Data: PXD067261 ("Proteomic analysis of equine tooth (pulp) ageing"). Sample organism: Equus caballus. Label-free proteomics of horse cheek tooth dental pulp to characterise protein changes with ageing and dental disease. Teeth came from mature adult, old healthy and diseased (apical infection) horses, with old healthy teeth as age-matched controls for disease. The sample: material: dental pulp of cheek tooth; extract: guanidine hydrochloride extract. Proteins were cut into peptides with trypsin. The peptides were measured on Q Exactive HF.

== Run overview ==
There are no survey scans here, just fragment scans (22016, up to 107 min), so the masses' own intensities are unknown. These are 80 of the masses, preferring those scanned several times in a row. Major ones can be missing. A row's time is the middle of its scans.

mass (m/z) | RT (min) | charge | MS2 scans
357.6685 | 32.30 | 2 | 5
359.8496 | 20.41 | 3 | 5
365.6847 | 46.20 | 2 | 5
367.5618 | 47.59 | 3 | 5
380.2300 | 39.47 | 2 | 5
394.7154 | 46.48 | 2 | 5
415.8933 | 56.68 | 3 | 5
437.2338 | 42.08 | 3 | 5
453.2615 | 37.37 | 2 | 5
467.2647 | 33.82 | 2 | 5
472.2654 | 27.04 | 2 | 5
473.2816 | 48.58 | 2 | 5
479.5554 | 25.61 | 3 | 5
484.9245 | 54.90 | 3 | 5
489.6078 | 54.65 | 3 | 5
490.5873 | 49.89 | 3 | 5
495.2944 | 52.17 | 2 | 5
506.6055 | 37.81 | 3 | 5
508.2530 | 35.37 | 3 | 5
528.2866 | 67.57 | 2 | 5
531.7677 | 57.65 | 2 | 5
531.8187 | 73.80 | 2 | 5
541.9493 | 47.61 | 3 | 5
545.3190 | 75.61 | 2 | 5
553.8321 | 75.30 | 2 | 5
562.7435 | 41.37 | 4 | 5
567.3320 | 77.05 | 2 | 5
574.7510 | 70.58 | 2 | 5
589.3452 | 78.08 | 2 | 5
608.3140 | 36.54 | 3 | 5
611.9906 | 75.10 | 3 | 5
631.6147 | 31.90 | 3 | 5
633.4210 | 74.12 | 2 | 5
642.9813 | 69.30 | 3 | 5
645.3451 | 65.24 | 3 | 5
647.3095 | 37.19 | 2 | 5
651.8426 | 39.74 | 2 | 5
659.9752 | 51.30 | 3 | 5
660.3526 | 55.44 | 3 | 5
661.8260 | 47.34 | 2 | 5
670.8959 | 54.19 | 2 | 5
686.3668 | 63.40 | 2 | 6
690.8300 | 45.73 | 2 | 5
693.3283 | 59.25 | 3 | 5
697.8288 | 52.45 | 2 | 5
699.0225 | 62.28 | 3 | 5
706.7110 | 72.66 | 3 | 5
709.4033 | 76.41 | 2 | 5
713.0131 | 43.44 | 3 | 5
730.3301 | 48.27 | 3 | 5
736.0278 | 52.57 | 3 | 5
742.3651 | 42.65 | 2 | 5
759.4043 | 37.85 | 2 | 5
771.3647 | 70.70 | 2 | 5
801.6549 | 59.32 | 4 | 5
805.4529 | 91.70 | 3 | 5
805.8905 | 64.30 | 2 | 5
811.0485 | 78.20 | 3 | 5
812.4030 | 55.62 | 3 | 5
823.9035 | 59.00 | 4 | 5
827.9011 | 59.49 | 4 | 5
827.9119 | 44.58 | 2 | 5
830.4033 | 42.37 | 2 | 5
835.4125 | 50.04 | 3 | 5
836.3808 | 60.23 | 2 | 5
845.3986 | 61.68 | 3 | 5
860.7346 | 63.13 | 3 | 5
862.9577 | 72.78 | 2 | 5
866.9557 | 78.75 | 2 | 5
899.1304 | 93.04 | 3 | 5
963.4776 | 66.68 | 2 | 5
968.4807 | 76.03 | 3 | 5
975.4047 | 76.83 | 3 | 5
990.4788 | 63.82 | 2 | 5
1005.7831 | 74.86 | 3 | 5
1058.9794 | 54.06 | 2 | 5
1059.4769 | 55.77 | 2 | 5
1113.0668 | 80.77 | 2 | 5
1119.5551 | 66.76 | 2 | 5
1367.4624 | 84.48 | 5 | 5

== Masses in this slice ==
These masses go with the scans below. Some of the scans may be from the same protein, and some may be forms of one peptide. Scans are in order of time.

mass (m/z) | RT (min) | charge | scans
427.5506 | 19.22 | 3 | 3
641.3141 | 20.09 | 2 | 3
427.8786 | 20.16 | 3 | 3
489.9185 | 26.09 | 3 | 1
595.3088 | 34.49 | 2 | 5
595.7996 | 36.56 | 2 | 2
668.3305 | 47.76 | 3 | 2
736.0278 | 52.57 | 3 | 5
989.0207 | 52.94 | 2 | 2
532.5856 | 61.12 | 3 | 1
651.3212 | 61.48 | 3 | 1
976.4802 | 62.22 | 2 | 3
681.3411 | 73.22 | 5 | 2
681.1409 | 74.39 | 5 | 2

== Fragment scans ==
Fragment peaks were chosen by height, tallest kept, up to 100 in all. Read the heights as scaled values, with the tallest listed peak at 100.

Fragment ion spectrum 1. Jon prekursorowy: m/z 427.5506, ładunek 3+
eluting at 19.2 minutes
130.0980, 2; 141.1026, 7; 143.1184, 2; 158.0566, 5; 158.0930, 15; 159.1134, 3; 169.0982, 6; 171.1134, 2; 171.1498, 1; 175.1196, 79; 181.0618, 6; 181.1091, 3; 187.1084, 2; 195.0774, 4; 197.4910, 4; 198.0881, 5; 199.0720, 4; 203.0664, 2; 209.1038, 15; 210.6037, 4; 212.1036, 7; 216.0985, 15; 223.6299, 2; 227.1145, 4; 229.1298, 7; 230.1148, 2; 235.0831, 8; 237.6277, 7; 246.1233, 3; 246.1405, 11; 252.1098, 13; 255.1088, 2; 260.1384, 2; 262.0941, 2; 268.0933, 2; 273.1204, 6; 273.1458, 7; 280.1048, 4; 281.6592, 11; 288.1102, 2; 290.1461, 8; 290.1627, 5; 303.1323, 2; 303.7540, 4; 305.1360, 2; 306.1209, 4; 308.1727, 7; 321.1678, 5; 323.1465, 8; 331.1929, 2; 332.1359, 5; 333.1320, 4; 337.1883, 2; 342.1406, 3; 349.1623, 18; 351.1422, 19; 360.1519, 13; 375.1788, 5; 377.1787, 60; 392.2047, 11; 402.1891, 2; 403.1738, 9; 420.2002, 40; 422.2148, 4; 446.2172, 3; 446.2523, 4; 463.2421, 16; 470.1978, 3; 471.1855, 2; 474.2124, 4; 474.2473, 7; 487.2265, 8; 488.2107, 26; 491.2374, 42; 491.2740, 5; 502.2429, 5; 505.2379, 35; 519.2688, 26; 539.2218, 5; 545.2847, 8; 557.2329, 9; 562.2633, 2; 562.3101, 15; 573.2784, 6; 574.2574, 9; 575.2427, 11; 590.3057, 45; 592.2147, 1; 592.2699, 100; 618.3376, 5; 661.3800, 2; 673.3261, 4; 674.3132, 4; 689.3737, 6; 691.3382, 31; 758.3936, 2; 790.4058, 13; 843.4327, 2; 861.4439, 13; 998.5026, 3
Peptide: APNHAVVSQSDR
Reliability: 99%
Ion assignments: 175.1196: y1, 290.1461: y2, 377.1787: y3, 505.2379: y4, 592.2699: y5, 691.3382: y6, 790.4058: y7, 861.4439: y8, 998.5026: y9, 169.0982: b2, 420.2002: b4, 210.6037: b4++, 491.2374: b5, 246.1233: b5++, 590.3057: b6, 689.3737: b7, 158.0930: y1-NH3, 273.1204: y2-NH3, 360.1519: y3-NH3, 487.2265: y4-H2O, 488.2107: y4-NH3, 574.2574: y5-H2O, 575.2427: y5-NH3, 673.3261: y6-H2O, 674.3132: y6-NH3, 843.4327: y8-H2O, 402.1891: b4-H2O, 403.1738: b4-NH3, 474.2124: b5-NH3, 573.2784: b6-NH3, 758.3936: b8-H2O, 141.1026: a2, 392.2047: a4, 463.2421: a5, 562.3101: a6, 661.3800: a7, 143.1184: internal AV-CO, 159.1134: internal VS-CO, 171.1134: internal AV, 181.1091: internal HA-CO, 187.1084: internal VS, 198.0881: internal SQ-H2O, 203.0664: internal SD, 209.1038: internal HA, 212.1036: internal PN, 216.0985: internal SQ, 252.1098: internal NH, 303.1323: internal SQS, 308.1727: internal HAV, 323.1465: internal NHA, 349.1623: internal PNH, 422.2148: internal NHAV, 519.2688: internal PNHAV, 618.3376: internal PNHAVV

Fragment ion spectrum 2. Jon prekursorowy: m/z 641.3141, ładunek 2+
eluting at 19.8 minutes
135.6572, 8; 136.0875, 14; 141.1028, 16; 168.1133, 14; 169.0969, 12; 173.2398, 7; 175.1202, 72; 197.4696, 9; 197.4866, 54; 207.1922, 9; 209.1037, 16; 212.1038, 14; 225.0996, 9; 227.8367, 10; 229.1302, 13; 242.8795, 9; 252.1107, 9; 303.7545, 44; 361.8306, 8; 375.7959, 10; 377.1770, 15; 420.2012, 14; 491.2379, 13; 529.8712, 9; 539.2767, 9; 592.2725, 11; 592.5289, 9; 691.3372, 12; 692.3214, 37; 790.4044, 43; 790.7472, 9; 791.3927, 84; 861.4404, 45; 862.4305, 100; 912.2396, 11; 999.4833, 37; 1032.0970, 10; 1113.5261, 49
Against scan 1, this peptide measures about 0.98 Da heavier. Recurring here: that scan's b2, b4, b5, y1 and y3. Moved by the same mass: that scan's y6 to 692.3214, y7 to 791.3927, y8 to 862.4305, y9 to 999.4833.
Peptide: APNHAVVSQ(deam)SDR
Reliability: 85%
Close rivals: other (prob. 15%)
Ion assignments: 175.1202: y1, 377.1770: y3, 692.3214: y6, 791.3927: y7, 862.4305: y8, 999.4833: y9, 1113.5261: y10, 169.0969: b2, 420.2012: b4, 491.2379: b5, 141.1028: a2, 209.1037: internal HA, 212.1038: internal PN, 252.1107: internal NH

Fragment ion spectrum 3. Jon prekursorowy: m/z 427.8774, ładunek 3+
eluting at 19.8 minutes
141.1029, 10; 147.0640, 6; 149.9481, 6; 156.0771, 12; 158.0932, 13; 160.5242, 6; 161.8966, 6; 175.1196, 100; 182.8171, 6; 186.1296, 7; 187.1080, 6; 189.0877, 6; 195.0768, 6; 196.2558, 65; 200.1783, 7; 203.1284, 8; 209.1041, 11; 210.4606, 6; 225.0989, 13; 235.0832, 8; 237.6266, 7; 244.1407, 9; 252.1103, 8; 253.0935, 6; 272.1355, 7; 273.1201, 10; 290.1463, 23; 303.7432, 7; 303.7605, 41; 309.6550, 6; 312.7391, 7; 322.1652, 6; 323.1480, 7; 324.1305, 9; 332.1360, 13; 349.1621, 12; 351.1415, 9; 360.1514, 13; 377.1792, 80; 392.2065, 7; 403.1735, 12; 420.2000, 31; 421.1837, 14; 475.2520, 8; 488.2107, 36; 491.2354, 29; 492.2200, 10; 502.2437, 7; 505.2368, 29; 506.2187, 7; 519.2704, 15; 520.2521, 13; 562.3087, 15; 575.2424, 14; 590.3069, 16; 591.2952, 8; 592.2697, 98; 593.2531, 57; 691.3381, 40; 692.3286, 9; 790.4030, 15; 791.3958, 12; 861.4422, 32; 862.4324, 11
Against scan 1, the neutral mass is about 0.98 Da heavier. Recurring here: that scan's y1, y2, y3, y4, y5, y6, y7 and y8. Shifted by that mass: that scan's b4 to 421.1837, b5 to 492.2200, b6 to 591.2952.
Peptide: APN(deam)HAVVSQSDR
Reliability: 80%
Close rivals: APNHAVVSQSDR via the M+1 peak (prob. 15%)
Ion assignments (top candidate): 175.1196: y1, 290.1463: y2, 377.1792: y3, 505.2368: y4, 592.2697: y5, 691.3381: y6, 790.4030: y7, 861.4422: y8, 421.1837: b4, 492.2200: b5, 591.2952: b6, 158.0932: y1-NH3, 272.1355: y2-H2O, 273.1201: y2-NH3, 360.1514: y3-NH3, 488.2107: y4-NH3, 575.2424: y5-NH3, 491.2354: y9-NH3++, 403.1735: b4-H2O, 141.1029: a2, 187.1080: internal VS, 209.1041: internal HA, 225.0989: internal N(deam)H-CO, 253.0935: internal N(deam)H, 324.1305: internal N(deam)HA, 520.2521: internal PN(deam)HAV

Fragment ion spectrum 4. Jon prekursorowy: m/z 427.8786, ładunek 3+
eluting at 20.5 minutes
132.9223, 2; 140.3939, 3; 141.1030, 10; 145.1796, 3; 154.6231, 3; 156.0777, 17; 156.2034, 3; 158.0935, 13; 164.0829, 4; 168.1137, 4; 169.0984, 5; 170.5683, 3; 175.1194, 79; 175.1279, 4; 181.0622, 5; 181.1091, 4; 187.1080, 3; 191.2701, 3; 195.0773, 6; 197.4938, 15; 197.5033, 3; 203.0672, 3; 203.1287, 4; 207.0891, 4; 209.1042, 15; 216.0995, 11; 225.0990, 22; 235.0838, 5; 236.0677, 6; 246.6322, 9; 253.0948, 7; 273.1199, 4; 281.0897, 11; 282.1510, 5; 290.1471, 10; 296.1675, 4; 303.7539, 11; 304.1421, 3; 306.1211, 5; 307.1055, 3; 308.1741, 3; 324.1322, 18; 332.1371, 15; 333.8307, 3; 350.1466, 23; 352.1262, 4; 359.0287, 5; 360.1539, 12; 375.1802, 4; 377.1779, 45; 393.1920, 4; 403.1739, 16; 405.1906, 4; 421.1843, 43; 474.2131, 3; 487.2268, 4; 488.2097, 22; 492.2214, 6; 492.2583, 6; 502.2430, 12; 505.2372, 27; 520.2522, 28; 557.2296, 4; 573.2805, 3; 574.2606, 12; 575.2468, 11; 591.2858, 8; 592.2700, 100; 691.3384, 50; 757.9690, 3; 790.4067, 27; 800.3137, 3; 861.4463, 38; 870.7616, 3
Same neutral mass as scan 2, at another charge. A modification may sit on another residue here, which would move the fragments between the two sites. Recurring here: scan 2's b2, y1 and y3.
Peptide: APN(deam)HAVVSQSDR
Reliability: 98%
Ion assignments: 175.1194: y1, 290.1471: y2, 377.1779: y3, 505.2372: y4, 592.2700: y5, 691.3384: y6, 790.4067: y7, 861.4463: y8, 169.0984: b2, 421.1843: b4, 492.2214: b5, 591.2858: b6, 158.0935: y1-NH3, 273.1199: y2-NH3, 360.1539: y3-NH3, 487.2268: y4-H2O, 488.2097: y4-NH3, 575.2468: y5-NH3, 403.1739: b4-H2O, 474.2131: b5-H2O, 573.2805: b6-H2O, 574.2606: b6-NH3, 141.1030: a2, 393.1920: a4, 181.1091: internal HA-CO, 187.1080: internal VS, 203.0672: internal SD, 209.1042: internal HA, 216.0995: internal SQ, 225.0990: internal N(deam)H-CO, 253.0948: internal N(deam)H, 308.1741: internal HAV, 324.1322: internal N(deam)HA, 350.1466: internal PN(deam)H, 520.2522: internal PN(deam)HAV

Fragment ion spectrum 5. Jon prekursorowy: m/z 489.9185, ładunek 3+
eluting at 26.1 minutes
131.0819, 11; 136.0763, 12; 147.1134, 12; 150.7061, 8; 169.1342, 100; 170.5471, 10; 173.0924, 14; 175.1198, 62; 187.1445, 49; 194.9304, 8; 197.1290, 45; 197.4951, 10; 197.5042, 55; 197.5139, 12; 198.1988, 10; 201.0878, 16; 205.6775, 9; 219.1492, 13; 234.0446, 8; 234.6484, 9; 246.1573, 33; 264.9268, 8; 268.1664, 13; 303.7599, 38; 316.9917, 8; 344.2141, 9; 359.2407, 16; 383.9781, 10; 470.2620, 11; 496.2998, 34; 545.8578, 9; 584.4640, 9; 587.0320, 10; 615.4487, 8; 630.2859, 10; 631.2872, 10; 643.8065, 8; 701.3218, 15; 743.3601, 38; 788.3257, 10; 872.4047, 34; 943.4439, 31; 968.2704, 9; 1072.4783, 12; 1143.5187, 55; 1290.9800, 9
Peptide: KPVAEAESC(cam)HLAR
Reliability: 99%
Ion assignments: 175.1198: y1, 246.1573: y2, 359.2407: y3, 496.2998: y4, 743.3601: y6, 872.4047: y7, 943.4439: y8, 1072.4783: y9, 1143.5187: y10, 268.1664: internal PVA

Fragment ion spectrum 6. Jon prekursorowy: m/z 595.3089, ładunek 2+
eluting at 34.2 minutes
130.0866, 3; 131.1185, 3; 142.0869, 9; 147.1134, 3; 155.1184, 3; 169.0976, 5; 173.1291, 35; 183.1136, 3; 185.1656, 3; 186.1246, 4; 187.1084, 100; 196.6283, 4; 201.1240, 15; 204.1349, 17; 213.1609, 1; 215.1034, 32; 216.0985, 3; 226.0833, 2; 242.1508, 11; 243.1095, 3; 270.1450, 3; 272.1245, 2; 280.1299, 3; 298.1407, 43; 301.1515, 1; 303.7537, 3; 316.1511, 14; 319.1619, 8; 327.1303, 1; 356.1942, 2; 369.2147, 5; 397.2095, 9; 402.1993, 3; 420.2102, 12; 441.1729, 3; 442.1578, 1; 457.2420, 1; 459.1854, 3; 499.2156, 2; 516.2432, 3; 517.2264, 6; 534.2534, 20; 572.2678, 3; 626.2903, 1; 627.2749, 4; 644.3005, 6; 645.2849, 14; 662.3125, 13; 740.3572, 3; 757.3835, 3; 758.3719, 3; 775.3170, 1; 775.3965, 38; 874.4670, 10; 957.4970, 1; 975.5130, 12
Peptide: DVTVLQNTDGK
Reliability: 99%
Ion assignments: 147.1134: y1, 204.1349: y2, 319.1619: y3, 420.2102: y4, 534.2534: y5, 662.3125: y6, 775.3965: y7, 874.4670: y8, 975.5130: y9, 215.1034: b2, 316.1511: b3, 130.0866: y1-NH3, 186.1246: y2-H2O, 301.1515: y3-H2O, 402.1993: y4-H2O, 516.2432: y5-H2O, 517.2264: y5-NH3, 644.3005: y6-H2O, 645.2849: y6-NH3, 757.3835: y7-H2O, 758.3719: y7-NH3, 957.4970: y9-H2O, 298.1407: b3-H2O, 397.2095: b4-H2O, 187.1084: a2, 173.1291: internal VT-CO, 183.1136: internal VT-H2O, 185.1656: internal VL-CO, 201.1240: internal VT, 213.1609: internal VL, 216.0985: internal NT, 242.1508: internal LQ, 243.1095: internal QN, 356.1942: internal LQN, 457.2420: internal LQNT, 459.1854: internal QNTD

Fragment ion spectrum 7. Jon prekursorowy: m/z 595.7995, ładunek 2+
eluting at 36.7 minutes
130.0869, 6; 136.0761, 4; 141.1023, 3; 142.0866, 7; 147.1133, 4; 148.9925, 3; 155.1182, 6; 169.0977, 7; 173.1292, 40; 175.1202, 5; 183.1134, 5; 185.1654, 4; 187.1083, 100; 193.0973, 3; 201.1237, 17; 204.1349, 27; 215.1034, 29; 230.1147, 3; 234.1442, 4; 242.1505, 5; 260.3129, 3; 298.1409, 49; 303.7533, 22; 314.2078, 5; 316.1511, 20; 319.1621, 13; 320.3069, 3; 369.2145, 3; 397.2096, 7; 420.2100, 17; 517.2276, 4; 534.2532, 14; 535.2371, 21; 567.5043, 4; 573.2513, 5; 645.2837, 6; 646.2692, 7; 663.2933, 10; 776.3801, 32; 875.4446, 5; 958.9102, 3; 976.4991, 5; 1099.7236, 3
Relative to scan 6, this peptide measures about 0.98 Da heavier. The peaks in common include scan 6's b2, b3, y1, y2, y3 and y4. Moved by the same mass: that scan's y5 to 535.2371, y6 to 663.2933, y7 to 776.3801, y8 to 875.4446, y9 to 976.4991.
Peptide: DVTVLQN(deam)TDGK
Reliability: 85%
Close rivals: DVTVLQ(deam)NTDGK (prob. 10%)
These differ only in where the modification sits.
Ion assignments (top candidate): 147.1133: y1, 204.1349: y2, 319.1621: y3, 420.2100: y4, 535.2371: y5, 663.2933: y6, 776.3801: y7, 875.4446: y8, 976.4991: y9, 215.1034: b2, 316.1511: b3, 130.0869: y1-NH3, 517.2276: y5-H2O, 645.2837: y6-H2O, 646.2692: y6-NH3, 298.1409: b3-H2O, 397.2096: b4-H2O, 187.1083: a2, 173.1292: internal VT-CO, 183.1134: internal VT-H2O, 201.1237: internal VT, 242.1505: internal LQ, 314.2078: internal TVL

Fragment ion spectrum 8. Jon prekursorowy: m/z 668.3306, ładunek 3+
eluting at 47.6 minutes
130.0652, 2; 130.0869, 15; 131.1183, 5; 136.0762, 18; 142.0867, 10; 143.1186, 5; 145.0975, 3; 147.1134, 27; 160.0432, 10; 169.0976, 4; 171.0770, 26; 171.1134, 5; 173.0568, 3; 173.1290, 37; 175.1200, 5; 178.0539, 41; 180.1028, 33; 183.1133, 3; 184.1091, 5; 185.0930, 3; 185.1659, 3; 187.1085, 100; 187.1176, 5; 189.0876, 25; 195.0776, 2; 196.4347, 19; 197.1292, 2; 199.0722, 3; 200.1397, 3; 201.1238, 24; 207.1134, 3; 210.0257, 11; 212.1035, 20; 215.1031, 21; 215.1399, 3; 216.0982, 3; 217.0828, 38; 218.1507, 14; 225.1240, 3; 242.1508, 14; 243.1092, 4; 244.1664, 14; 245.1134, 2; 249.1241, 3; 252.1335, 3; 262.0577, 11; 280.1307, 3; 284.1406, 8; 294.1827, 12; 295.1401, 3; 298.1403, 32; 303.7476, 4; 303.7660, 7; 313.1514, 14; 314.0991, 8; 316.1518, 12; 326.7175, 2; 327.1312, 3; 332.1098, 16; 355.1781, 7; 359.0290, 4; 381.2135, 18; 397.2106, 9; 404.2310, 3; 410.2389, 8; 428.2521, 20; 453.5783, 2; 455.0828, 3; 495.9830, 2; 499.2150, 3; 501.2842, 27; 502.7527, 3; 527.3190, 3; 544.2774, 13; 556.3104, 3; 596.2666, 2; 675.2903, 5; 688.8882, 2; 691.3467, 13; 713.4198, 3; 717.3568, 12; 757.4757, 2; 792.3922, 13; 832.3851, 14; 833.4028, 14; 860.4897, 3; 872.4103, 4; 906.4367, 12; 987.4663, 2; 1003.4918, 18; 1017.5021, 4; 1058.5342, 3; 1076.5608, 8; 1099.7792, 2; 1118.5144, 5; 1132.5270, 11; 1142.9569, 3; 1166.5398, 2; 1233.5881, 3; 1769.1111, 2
Compared with scan 7, this peptide measures about 812.39 Da heavier. Recurring here: that scan's b2, b3 and y1.
Peptide: DVTVLQNTDGKN(deam)SEPWAK
Reliability: 99%
Ion assignments: 147.1134: y1, 218.1507: y2, 404.2310: y3, 501.2842: y4, 717.3568: y6, 832.3851: y7, 1017.5021: y9, 1132.5270: y10, 1233.5881: y11, 215.1031: b2, 316.1518: b3, 130.0869: y1-NH3, 200.1397: y2-H2O, 201.1238: y2-NH3, 298.1403: b3-H2O, 397.2106: b4-H2O, 187.1085: a2, 314.0991: internal N(deam)SE-H2O, 332.1098: internal N(deam)SE, 355.1781: internal PWA

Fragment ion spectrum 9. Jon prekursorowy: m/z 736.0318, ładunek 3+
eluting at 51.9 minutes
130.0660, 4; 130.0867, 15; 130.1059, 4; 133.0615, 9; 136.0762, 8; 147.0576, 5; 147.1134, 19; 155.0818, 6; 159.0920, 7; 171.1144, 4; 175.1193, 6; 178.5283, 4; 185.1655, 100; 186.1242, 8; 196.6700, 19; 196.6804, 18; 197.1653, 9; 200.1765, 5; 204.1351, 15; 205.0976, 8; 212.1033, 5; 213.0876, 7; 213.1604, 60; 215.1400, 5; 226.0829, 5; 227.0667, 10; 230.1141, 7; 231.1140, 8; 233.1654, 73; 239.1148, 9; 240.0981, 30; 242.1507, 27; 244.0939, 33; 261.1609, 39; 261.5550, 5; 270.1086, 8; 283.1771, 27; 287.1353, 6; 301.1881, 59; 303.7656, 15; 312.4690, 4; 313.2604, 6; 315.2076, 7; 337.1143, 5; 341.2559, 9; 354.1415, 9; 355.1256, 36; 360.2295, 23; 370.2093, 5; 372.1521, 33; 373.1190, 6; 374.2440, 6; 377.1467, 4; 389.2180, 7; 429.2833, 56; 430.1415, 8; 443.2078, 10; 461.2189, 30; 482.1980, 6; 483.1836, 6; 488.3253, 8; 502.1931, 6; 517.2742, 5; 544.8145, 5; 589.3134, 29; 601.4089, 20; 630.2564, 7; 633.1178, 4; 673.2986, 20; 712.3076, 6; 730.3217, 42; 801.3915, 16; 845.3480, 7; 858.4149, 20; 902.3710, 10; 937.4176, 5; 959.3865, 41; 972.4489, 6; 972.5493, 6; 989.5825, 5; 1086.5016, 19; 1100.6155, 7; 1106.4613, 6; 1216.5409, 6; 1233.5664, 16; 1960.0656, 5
Peptide: KVLFLQQDQFGGN(deam)GPDC(cam)PGK
Reliability: 90%
Ion assignments: 147.1134: y1, 204.1351: y2, 301.1881: y3, 461.2189: y4, 231.1140: y4++, 673.2986: y6, 730.3217: y7, 845.3480: y8, 902.3710: y9, 959.3865: y10, 1106.4613: y11, 341.2559: b3, 488.3253: b4, 601.4089: b5, 972.5493: b8, 1100.6155: b9, 130.0867: y1-NH3, 186.1242: y2-H2O, 283.1771: y3-H2O, 443.2078: y4-H2O, 712.3076: y7-H2O, 200.1765: a2, 313.2604: a3, 270.1086: internal N(deam)GP, 360.2295: internal VLF, 370.2093: internal LQQ, 372.1521: internal QQD, 373.1190: internal PDC(cam), 374.2440: internal LFL, 377.1467: internal FGGN(deam), 389.2180: internal FLQ, 430.1415: internal GPDC(cam)

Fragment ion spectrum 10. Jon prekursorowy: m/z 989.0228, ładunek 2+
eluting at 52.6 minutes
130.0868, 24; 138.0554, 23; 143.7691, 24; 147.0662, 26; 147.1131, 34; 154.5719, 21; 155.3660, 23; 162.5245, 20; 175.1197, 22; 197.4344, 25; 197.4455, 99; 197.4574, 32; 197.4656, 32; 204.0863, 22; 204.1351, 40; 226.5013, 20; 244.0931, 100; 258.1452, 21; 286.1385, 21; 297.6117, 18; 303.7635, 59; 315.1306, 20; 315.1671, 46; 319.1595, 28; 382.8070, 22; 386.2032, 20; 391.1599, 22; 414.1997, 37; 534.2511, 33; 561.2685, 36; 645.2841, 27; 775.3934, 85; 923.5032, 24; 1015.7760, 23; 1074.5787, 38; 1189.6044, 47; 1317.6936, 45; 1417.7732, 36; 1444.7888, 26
Compared with scan 6, this peptide measures about 787.43 Da heavier. Recurring here: scan 6's y1, y2, y3, y5 and y7.
Peptide: AGDVAFVKDVTVLQNTDGK
Reliability: 99%
Ion assignments: 147.1131: y1, 204.1351: y2, 319.1595: y3, 534.2511: y5, 775.3934: y7, 1074.5787: y10, 1189.6044: y11, 1317.6936: y12, 244.0931: b3, 414.1997: b5, 561.2685: b6, 130.0868: y1-NH3, 645.2841: y6-NH3, 386.2032: a5, 286.1385: internal DVA

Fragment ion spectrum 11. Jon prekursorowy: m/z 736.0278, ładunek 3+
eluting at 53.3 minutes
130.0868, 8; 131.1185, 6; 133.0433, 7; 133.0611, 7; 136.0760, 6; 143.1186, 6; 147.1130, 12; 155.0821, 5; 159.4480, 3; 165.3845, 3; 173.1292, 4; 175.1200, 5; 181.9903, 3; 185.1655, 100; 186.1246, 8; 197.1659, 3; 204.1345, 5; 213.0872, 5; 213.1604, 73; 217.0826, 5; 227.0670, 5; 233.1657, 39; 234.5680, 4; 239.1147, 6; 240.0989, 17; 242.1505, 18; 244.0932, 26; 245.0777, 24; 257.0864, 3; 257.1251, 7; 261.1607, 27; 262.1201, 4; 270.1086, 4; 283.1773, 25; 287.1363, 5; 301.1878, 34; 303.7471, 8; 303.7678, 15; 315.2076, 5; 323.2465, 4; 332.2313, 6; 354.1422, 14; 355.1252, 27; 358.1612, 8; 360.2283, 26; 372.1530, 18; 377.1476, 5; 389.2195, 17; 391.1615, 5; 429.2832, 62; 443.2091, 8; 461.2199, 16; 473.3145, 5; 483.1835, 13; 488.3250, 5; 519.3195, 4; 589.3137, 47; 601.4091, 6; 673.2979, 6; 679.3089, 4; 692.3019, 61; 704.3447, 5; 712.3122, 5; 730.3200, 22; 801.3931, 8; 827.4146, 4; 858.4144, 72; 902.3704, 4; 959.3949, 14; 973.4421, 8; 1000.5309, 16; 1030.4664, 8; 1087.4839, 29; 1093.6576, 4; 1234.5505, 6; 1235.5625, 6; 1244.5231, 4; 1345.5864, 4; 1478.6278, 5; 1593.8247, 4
Peptide: no confident match

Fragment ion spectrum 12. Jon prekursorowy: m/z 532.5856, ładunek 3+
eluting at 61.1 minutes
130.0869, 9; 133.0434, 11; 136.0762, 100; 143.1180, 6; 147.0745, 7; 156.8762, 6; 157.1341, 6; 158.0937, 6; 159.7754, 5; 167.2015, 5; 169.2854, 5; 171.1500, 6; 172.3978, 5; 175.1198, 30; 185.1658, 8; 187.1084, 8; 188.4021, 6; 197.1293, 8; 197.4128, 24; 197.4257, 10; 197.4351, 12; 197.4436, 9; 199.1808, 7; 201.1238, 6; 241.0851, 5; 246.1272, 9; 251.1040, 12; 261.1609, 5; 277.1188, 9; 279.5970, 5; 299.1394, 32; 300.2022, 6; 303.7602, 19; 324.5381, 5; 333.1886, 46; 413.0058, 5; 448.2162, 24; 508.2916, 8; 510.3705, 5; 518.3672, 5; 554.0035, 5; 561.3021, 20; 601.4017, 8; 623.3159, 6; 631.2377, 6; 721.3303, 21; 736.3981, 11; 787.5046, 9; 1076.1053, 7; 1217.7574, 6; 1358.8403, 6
Peptide: QEDFELLC(cam)LDGTR
Reliability: 90%
Ion assignments: 175.1198: y1, 333.1886: y3, 448.2162: y4, 561.3021: y5, 721.3303: y6, 158.0937: y1-NH3, 241.0851: b2-NH3, 631.2377: b5-H2O, 133.0434: immonium C(cam)

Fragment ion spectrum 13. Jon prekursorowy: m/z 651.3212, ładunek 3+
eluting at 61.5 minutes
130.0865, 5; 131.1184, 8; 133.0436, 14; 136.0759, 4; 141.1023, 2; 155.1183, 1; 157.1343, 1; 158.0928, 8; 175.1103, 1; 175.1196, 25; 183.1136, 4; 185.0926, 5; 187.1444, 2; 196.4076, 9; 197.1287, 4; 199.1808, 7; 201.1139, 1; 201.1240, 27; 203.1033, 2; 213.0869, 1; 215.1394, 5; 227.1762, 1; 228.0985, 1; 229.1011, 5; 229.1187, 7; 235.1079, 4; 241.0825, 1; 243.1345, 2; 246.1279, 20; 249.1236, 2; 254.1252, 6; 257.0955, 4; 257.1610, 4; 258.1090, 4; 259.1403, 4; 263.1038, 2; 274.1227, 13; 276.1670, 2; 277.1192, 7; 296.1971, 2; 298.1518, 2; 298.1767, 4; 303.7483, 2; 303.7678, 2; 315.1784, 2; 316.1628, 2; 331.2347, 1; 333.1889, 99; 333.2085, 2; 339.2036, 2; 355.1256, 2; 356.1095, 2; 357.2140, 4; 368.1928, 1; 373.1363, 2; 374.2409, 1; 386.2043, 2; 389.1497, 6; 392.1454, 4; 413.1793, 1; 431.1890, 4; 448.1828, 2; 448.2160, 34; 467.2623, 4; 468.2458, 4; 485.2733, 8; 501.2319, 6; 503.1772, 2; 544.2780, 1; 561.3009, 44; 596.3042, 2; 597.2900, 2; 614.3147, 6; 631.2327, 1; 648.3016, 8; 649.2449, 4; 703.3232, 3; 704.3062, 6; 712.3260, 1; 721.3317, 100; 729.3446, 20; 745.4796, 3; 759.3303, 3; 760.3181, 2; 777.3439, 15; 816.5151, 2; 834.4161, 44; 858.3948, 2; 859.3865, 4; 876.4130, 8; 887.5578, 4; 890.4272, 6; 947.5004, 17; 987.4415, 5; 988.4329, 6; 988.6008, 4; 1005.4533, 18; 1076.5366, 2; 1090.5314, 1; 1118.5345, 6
Against scan 12, the neutral mass is about 356.21 Da heavier. Shared peaks include scan 12's y1, y3, y4, y5 and y6.
Peptide: DLKQEDFELLC(cam)LDGTR
Reliability: 99%
Ion assignments: 175.1196: y1, 276.1670: y2, 333.1889: y3, 448.2160: y4, 561.3009: y5, 721.3317: y6, 834.4161: y7, 947.5004: y8, 1076.5366: y9, 229.1187: b2, 357.2140: b3, 485.2733: b4, 614.3147: b5, 729.3446: b6, 876.4130: b7, 1005.4533: b8, 1118.5345: b9, 158.0928: y1-NH3, 259.1403: y2-NH3, 315.1784: y3-H2O, 316.1628: y3-NH3, 431.1890: y4-NH3, 544.2780: y5-NH3, 703.3232: y6-H2O, 704.3062: y6-NH3, 339.2036: b3-H2O, 467.2623: b4-H2O, 468.2458: b4-NH3, 596.3042: b5-H2O, 597.2900: b5-NH3, 858.3948: b7-H2O, 859.3865: b7-NH3, 987.4415: b8-H2O, 988.4329: b8-NH3, 201.1240: a2, 199.1808: internal LL-CO, 215.1394: internal EL-CO, 227.1762: internal LL, 235.1079: internal DF-CO, 243.1345: internal EL, 246.1279: internal LC(cam)-CO, 249.1236: internal FE-CO, 257.1610: internal KQ, 258.1090: internal QE, 263.1038: internal DF, 274.1227: internal LC(cam), 277.1192: internal FE, 355.1256: internal QED-H2O, 368.1928: internal KQE-H2O, 373.1363: internal QED, 386.2043: internal KQE, 389.1497: internal C(cam)LD, 392.1454: internal EDF, 501.2319: internal KQED, 133.0436: immonium C(cam)

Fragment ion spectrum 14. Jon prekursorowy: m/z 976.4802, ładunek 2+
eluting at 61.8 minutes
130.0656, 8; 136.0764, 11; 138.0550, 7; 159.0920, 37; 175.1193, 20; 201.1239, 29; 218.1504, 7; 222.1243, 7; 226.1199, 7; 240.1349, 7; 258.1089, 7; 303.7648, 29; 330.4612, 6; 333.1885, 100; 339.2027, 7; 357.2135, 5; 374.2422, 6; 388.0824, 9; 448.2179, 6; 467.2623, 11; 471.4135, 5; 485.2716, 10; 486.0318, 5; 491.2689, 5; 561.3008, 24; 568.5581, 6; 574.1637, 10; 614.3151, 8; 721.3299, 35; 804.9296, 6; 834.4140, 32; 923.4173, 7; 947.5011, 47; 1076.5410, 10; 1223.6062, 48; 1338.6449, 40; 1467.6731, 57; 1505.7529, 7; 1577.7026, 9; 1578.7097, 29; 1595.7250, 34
The same neutral mass as scan 13, in a different charge state and at about the same time. Recurring here: scan 13's y1, y3, y4, y5, y6, y7, y8 and y9.
Peptide: DLKQEDFELLC(cam)LDGTR
Reliability: 99%
Ion assignments: 175.1193: y1, 333.1885: y3, 448.2179: y4, 561.3008: y5, 721.3299: y6, 834.4140: y7, 947.5011: y8, 1076.5410: y9, 1223.6062: y10, 1338.6449: y11, 1467.6731: y12, 1595.7250: y13, 357.2135: b3, 485.2716: b4, 614.3151: b5, 1578.7097: y13-NH3, 339.2027: b3-H2O, 467.2623: b4-H2O, 201.1239: a2, 258.1089: internal QE

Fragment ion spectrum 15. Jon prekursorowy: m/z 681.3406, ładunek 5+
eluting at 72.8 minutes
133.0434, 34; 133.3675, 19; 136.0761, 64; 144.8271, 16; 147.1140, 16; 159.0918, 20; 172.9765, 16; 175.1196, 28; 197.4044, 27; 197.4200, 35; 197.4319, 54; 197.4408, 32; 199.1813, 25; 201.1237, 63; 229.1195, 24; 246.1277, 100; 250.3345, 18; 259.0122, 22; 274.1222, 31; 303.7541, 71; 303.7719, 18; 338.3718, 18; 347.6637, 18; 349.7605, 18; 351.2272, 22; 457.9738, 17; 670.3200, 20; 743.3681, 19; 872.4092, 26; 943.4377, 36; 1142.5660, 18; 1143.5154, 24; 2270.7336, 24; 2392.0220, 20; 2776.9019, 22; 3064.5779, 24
Peptide: DLKQEDFELLC(cam)LDGTRKPVAEAESC(cam)HLAR via the M+2 peak
Reliability: 85%
Close rivals: other (prob. 15%)
Ion assignments: 175.1196: y1, 743.3681: y6, 872.4092: y7, 943.4377: y8, 1143.5154: y10, 670.3200: y12++, 229.1195: b2, 201.1237: a2, 133.0434: immonium C(cam)

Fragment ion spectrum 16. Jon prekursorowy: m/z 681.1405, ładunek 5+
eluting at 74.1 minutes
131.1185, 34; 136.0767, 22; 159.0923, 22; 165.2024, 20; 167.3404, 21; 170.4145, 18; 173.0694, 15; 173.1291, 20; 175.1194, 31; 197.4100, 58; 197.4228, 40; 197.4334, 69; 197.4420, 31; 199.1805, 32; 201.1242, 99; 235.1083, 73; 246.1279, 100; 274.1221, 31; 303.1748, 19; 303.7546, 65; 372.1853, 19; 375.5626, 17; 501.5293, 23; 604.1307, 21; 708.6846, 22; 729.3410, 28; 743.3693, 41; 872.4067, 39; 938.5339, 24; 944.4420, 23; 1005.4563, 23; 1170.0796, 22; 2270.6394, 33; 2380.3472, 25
Peptide: DLKQEDFELLC(cam)LDGTRKPVAEAESC(cam)HLAR via the M+1 peak
Reliability: 60%
Close rivals: other (prob. 40%)
Ion assignments: 175.1194: y1, 743.3693: y6, 372.1853: y6++, 872.4067: y7, 729.3410: b6, 1005.4563: b8, 201.1242: a2

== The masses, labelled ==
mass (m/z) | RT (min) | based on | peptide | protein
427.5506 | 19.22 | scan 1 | APNHAVVSQSDR | LTF
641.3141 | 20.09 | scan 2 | APNHAVVSQ(deam)SDR | LTF
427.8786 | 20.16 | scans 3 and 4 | APN(deam)HAVVSQSDR | LTF
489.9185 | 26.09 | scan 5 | KPVAEAESC(cam)HLAR | LTF
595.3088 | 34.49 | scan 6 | DVTVLQNTDGK | LTF
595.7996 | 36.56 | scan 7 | DVTVLQN(deam)TDGK (site uncertain) | LTF
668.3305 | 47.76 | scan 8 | DVTVLQNTDGKN(deam)SEPWAK | LTF
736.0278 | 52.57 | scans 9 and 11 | KVLFLQQDQFGGN(deam)GPDC(cam)PGK | LTF
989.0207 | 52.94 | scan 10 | AGDVAFVKDVTVLQNTDGK | LTF
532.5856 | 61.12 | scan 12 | QEDFELLC(cam)LDGTR | LTF
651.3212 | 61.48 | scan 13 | DLKQEDFELLC(cam)LDGTR | LTF
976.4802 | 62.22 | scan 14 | DLKQEDFELLC(cam)LDGTR | LTF
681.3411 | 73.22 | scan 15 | DLKQEDFELLC(cam)LDGTRKPVAEAESC(cam)HLAR via the M+2 peak | LTF
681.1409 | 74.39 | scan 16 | DLKQEDFELLC(cam)LDGTRKPVAEAESC(cam)HLAR via the M+1 peak (uncertain) | LTF, if the peptide is right

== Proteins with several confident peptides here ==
- Scans 1, 2, 3, 4, 5, 6, 7, 8, 9, 10, 12, 13, 14 and 15: 9 peptides of Lactotransferrin (LTF, O77811). These scans cover residues 543-609 and 615-634 of its 695 residues. Scan 16 may belong here too.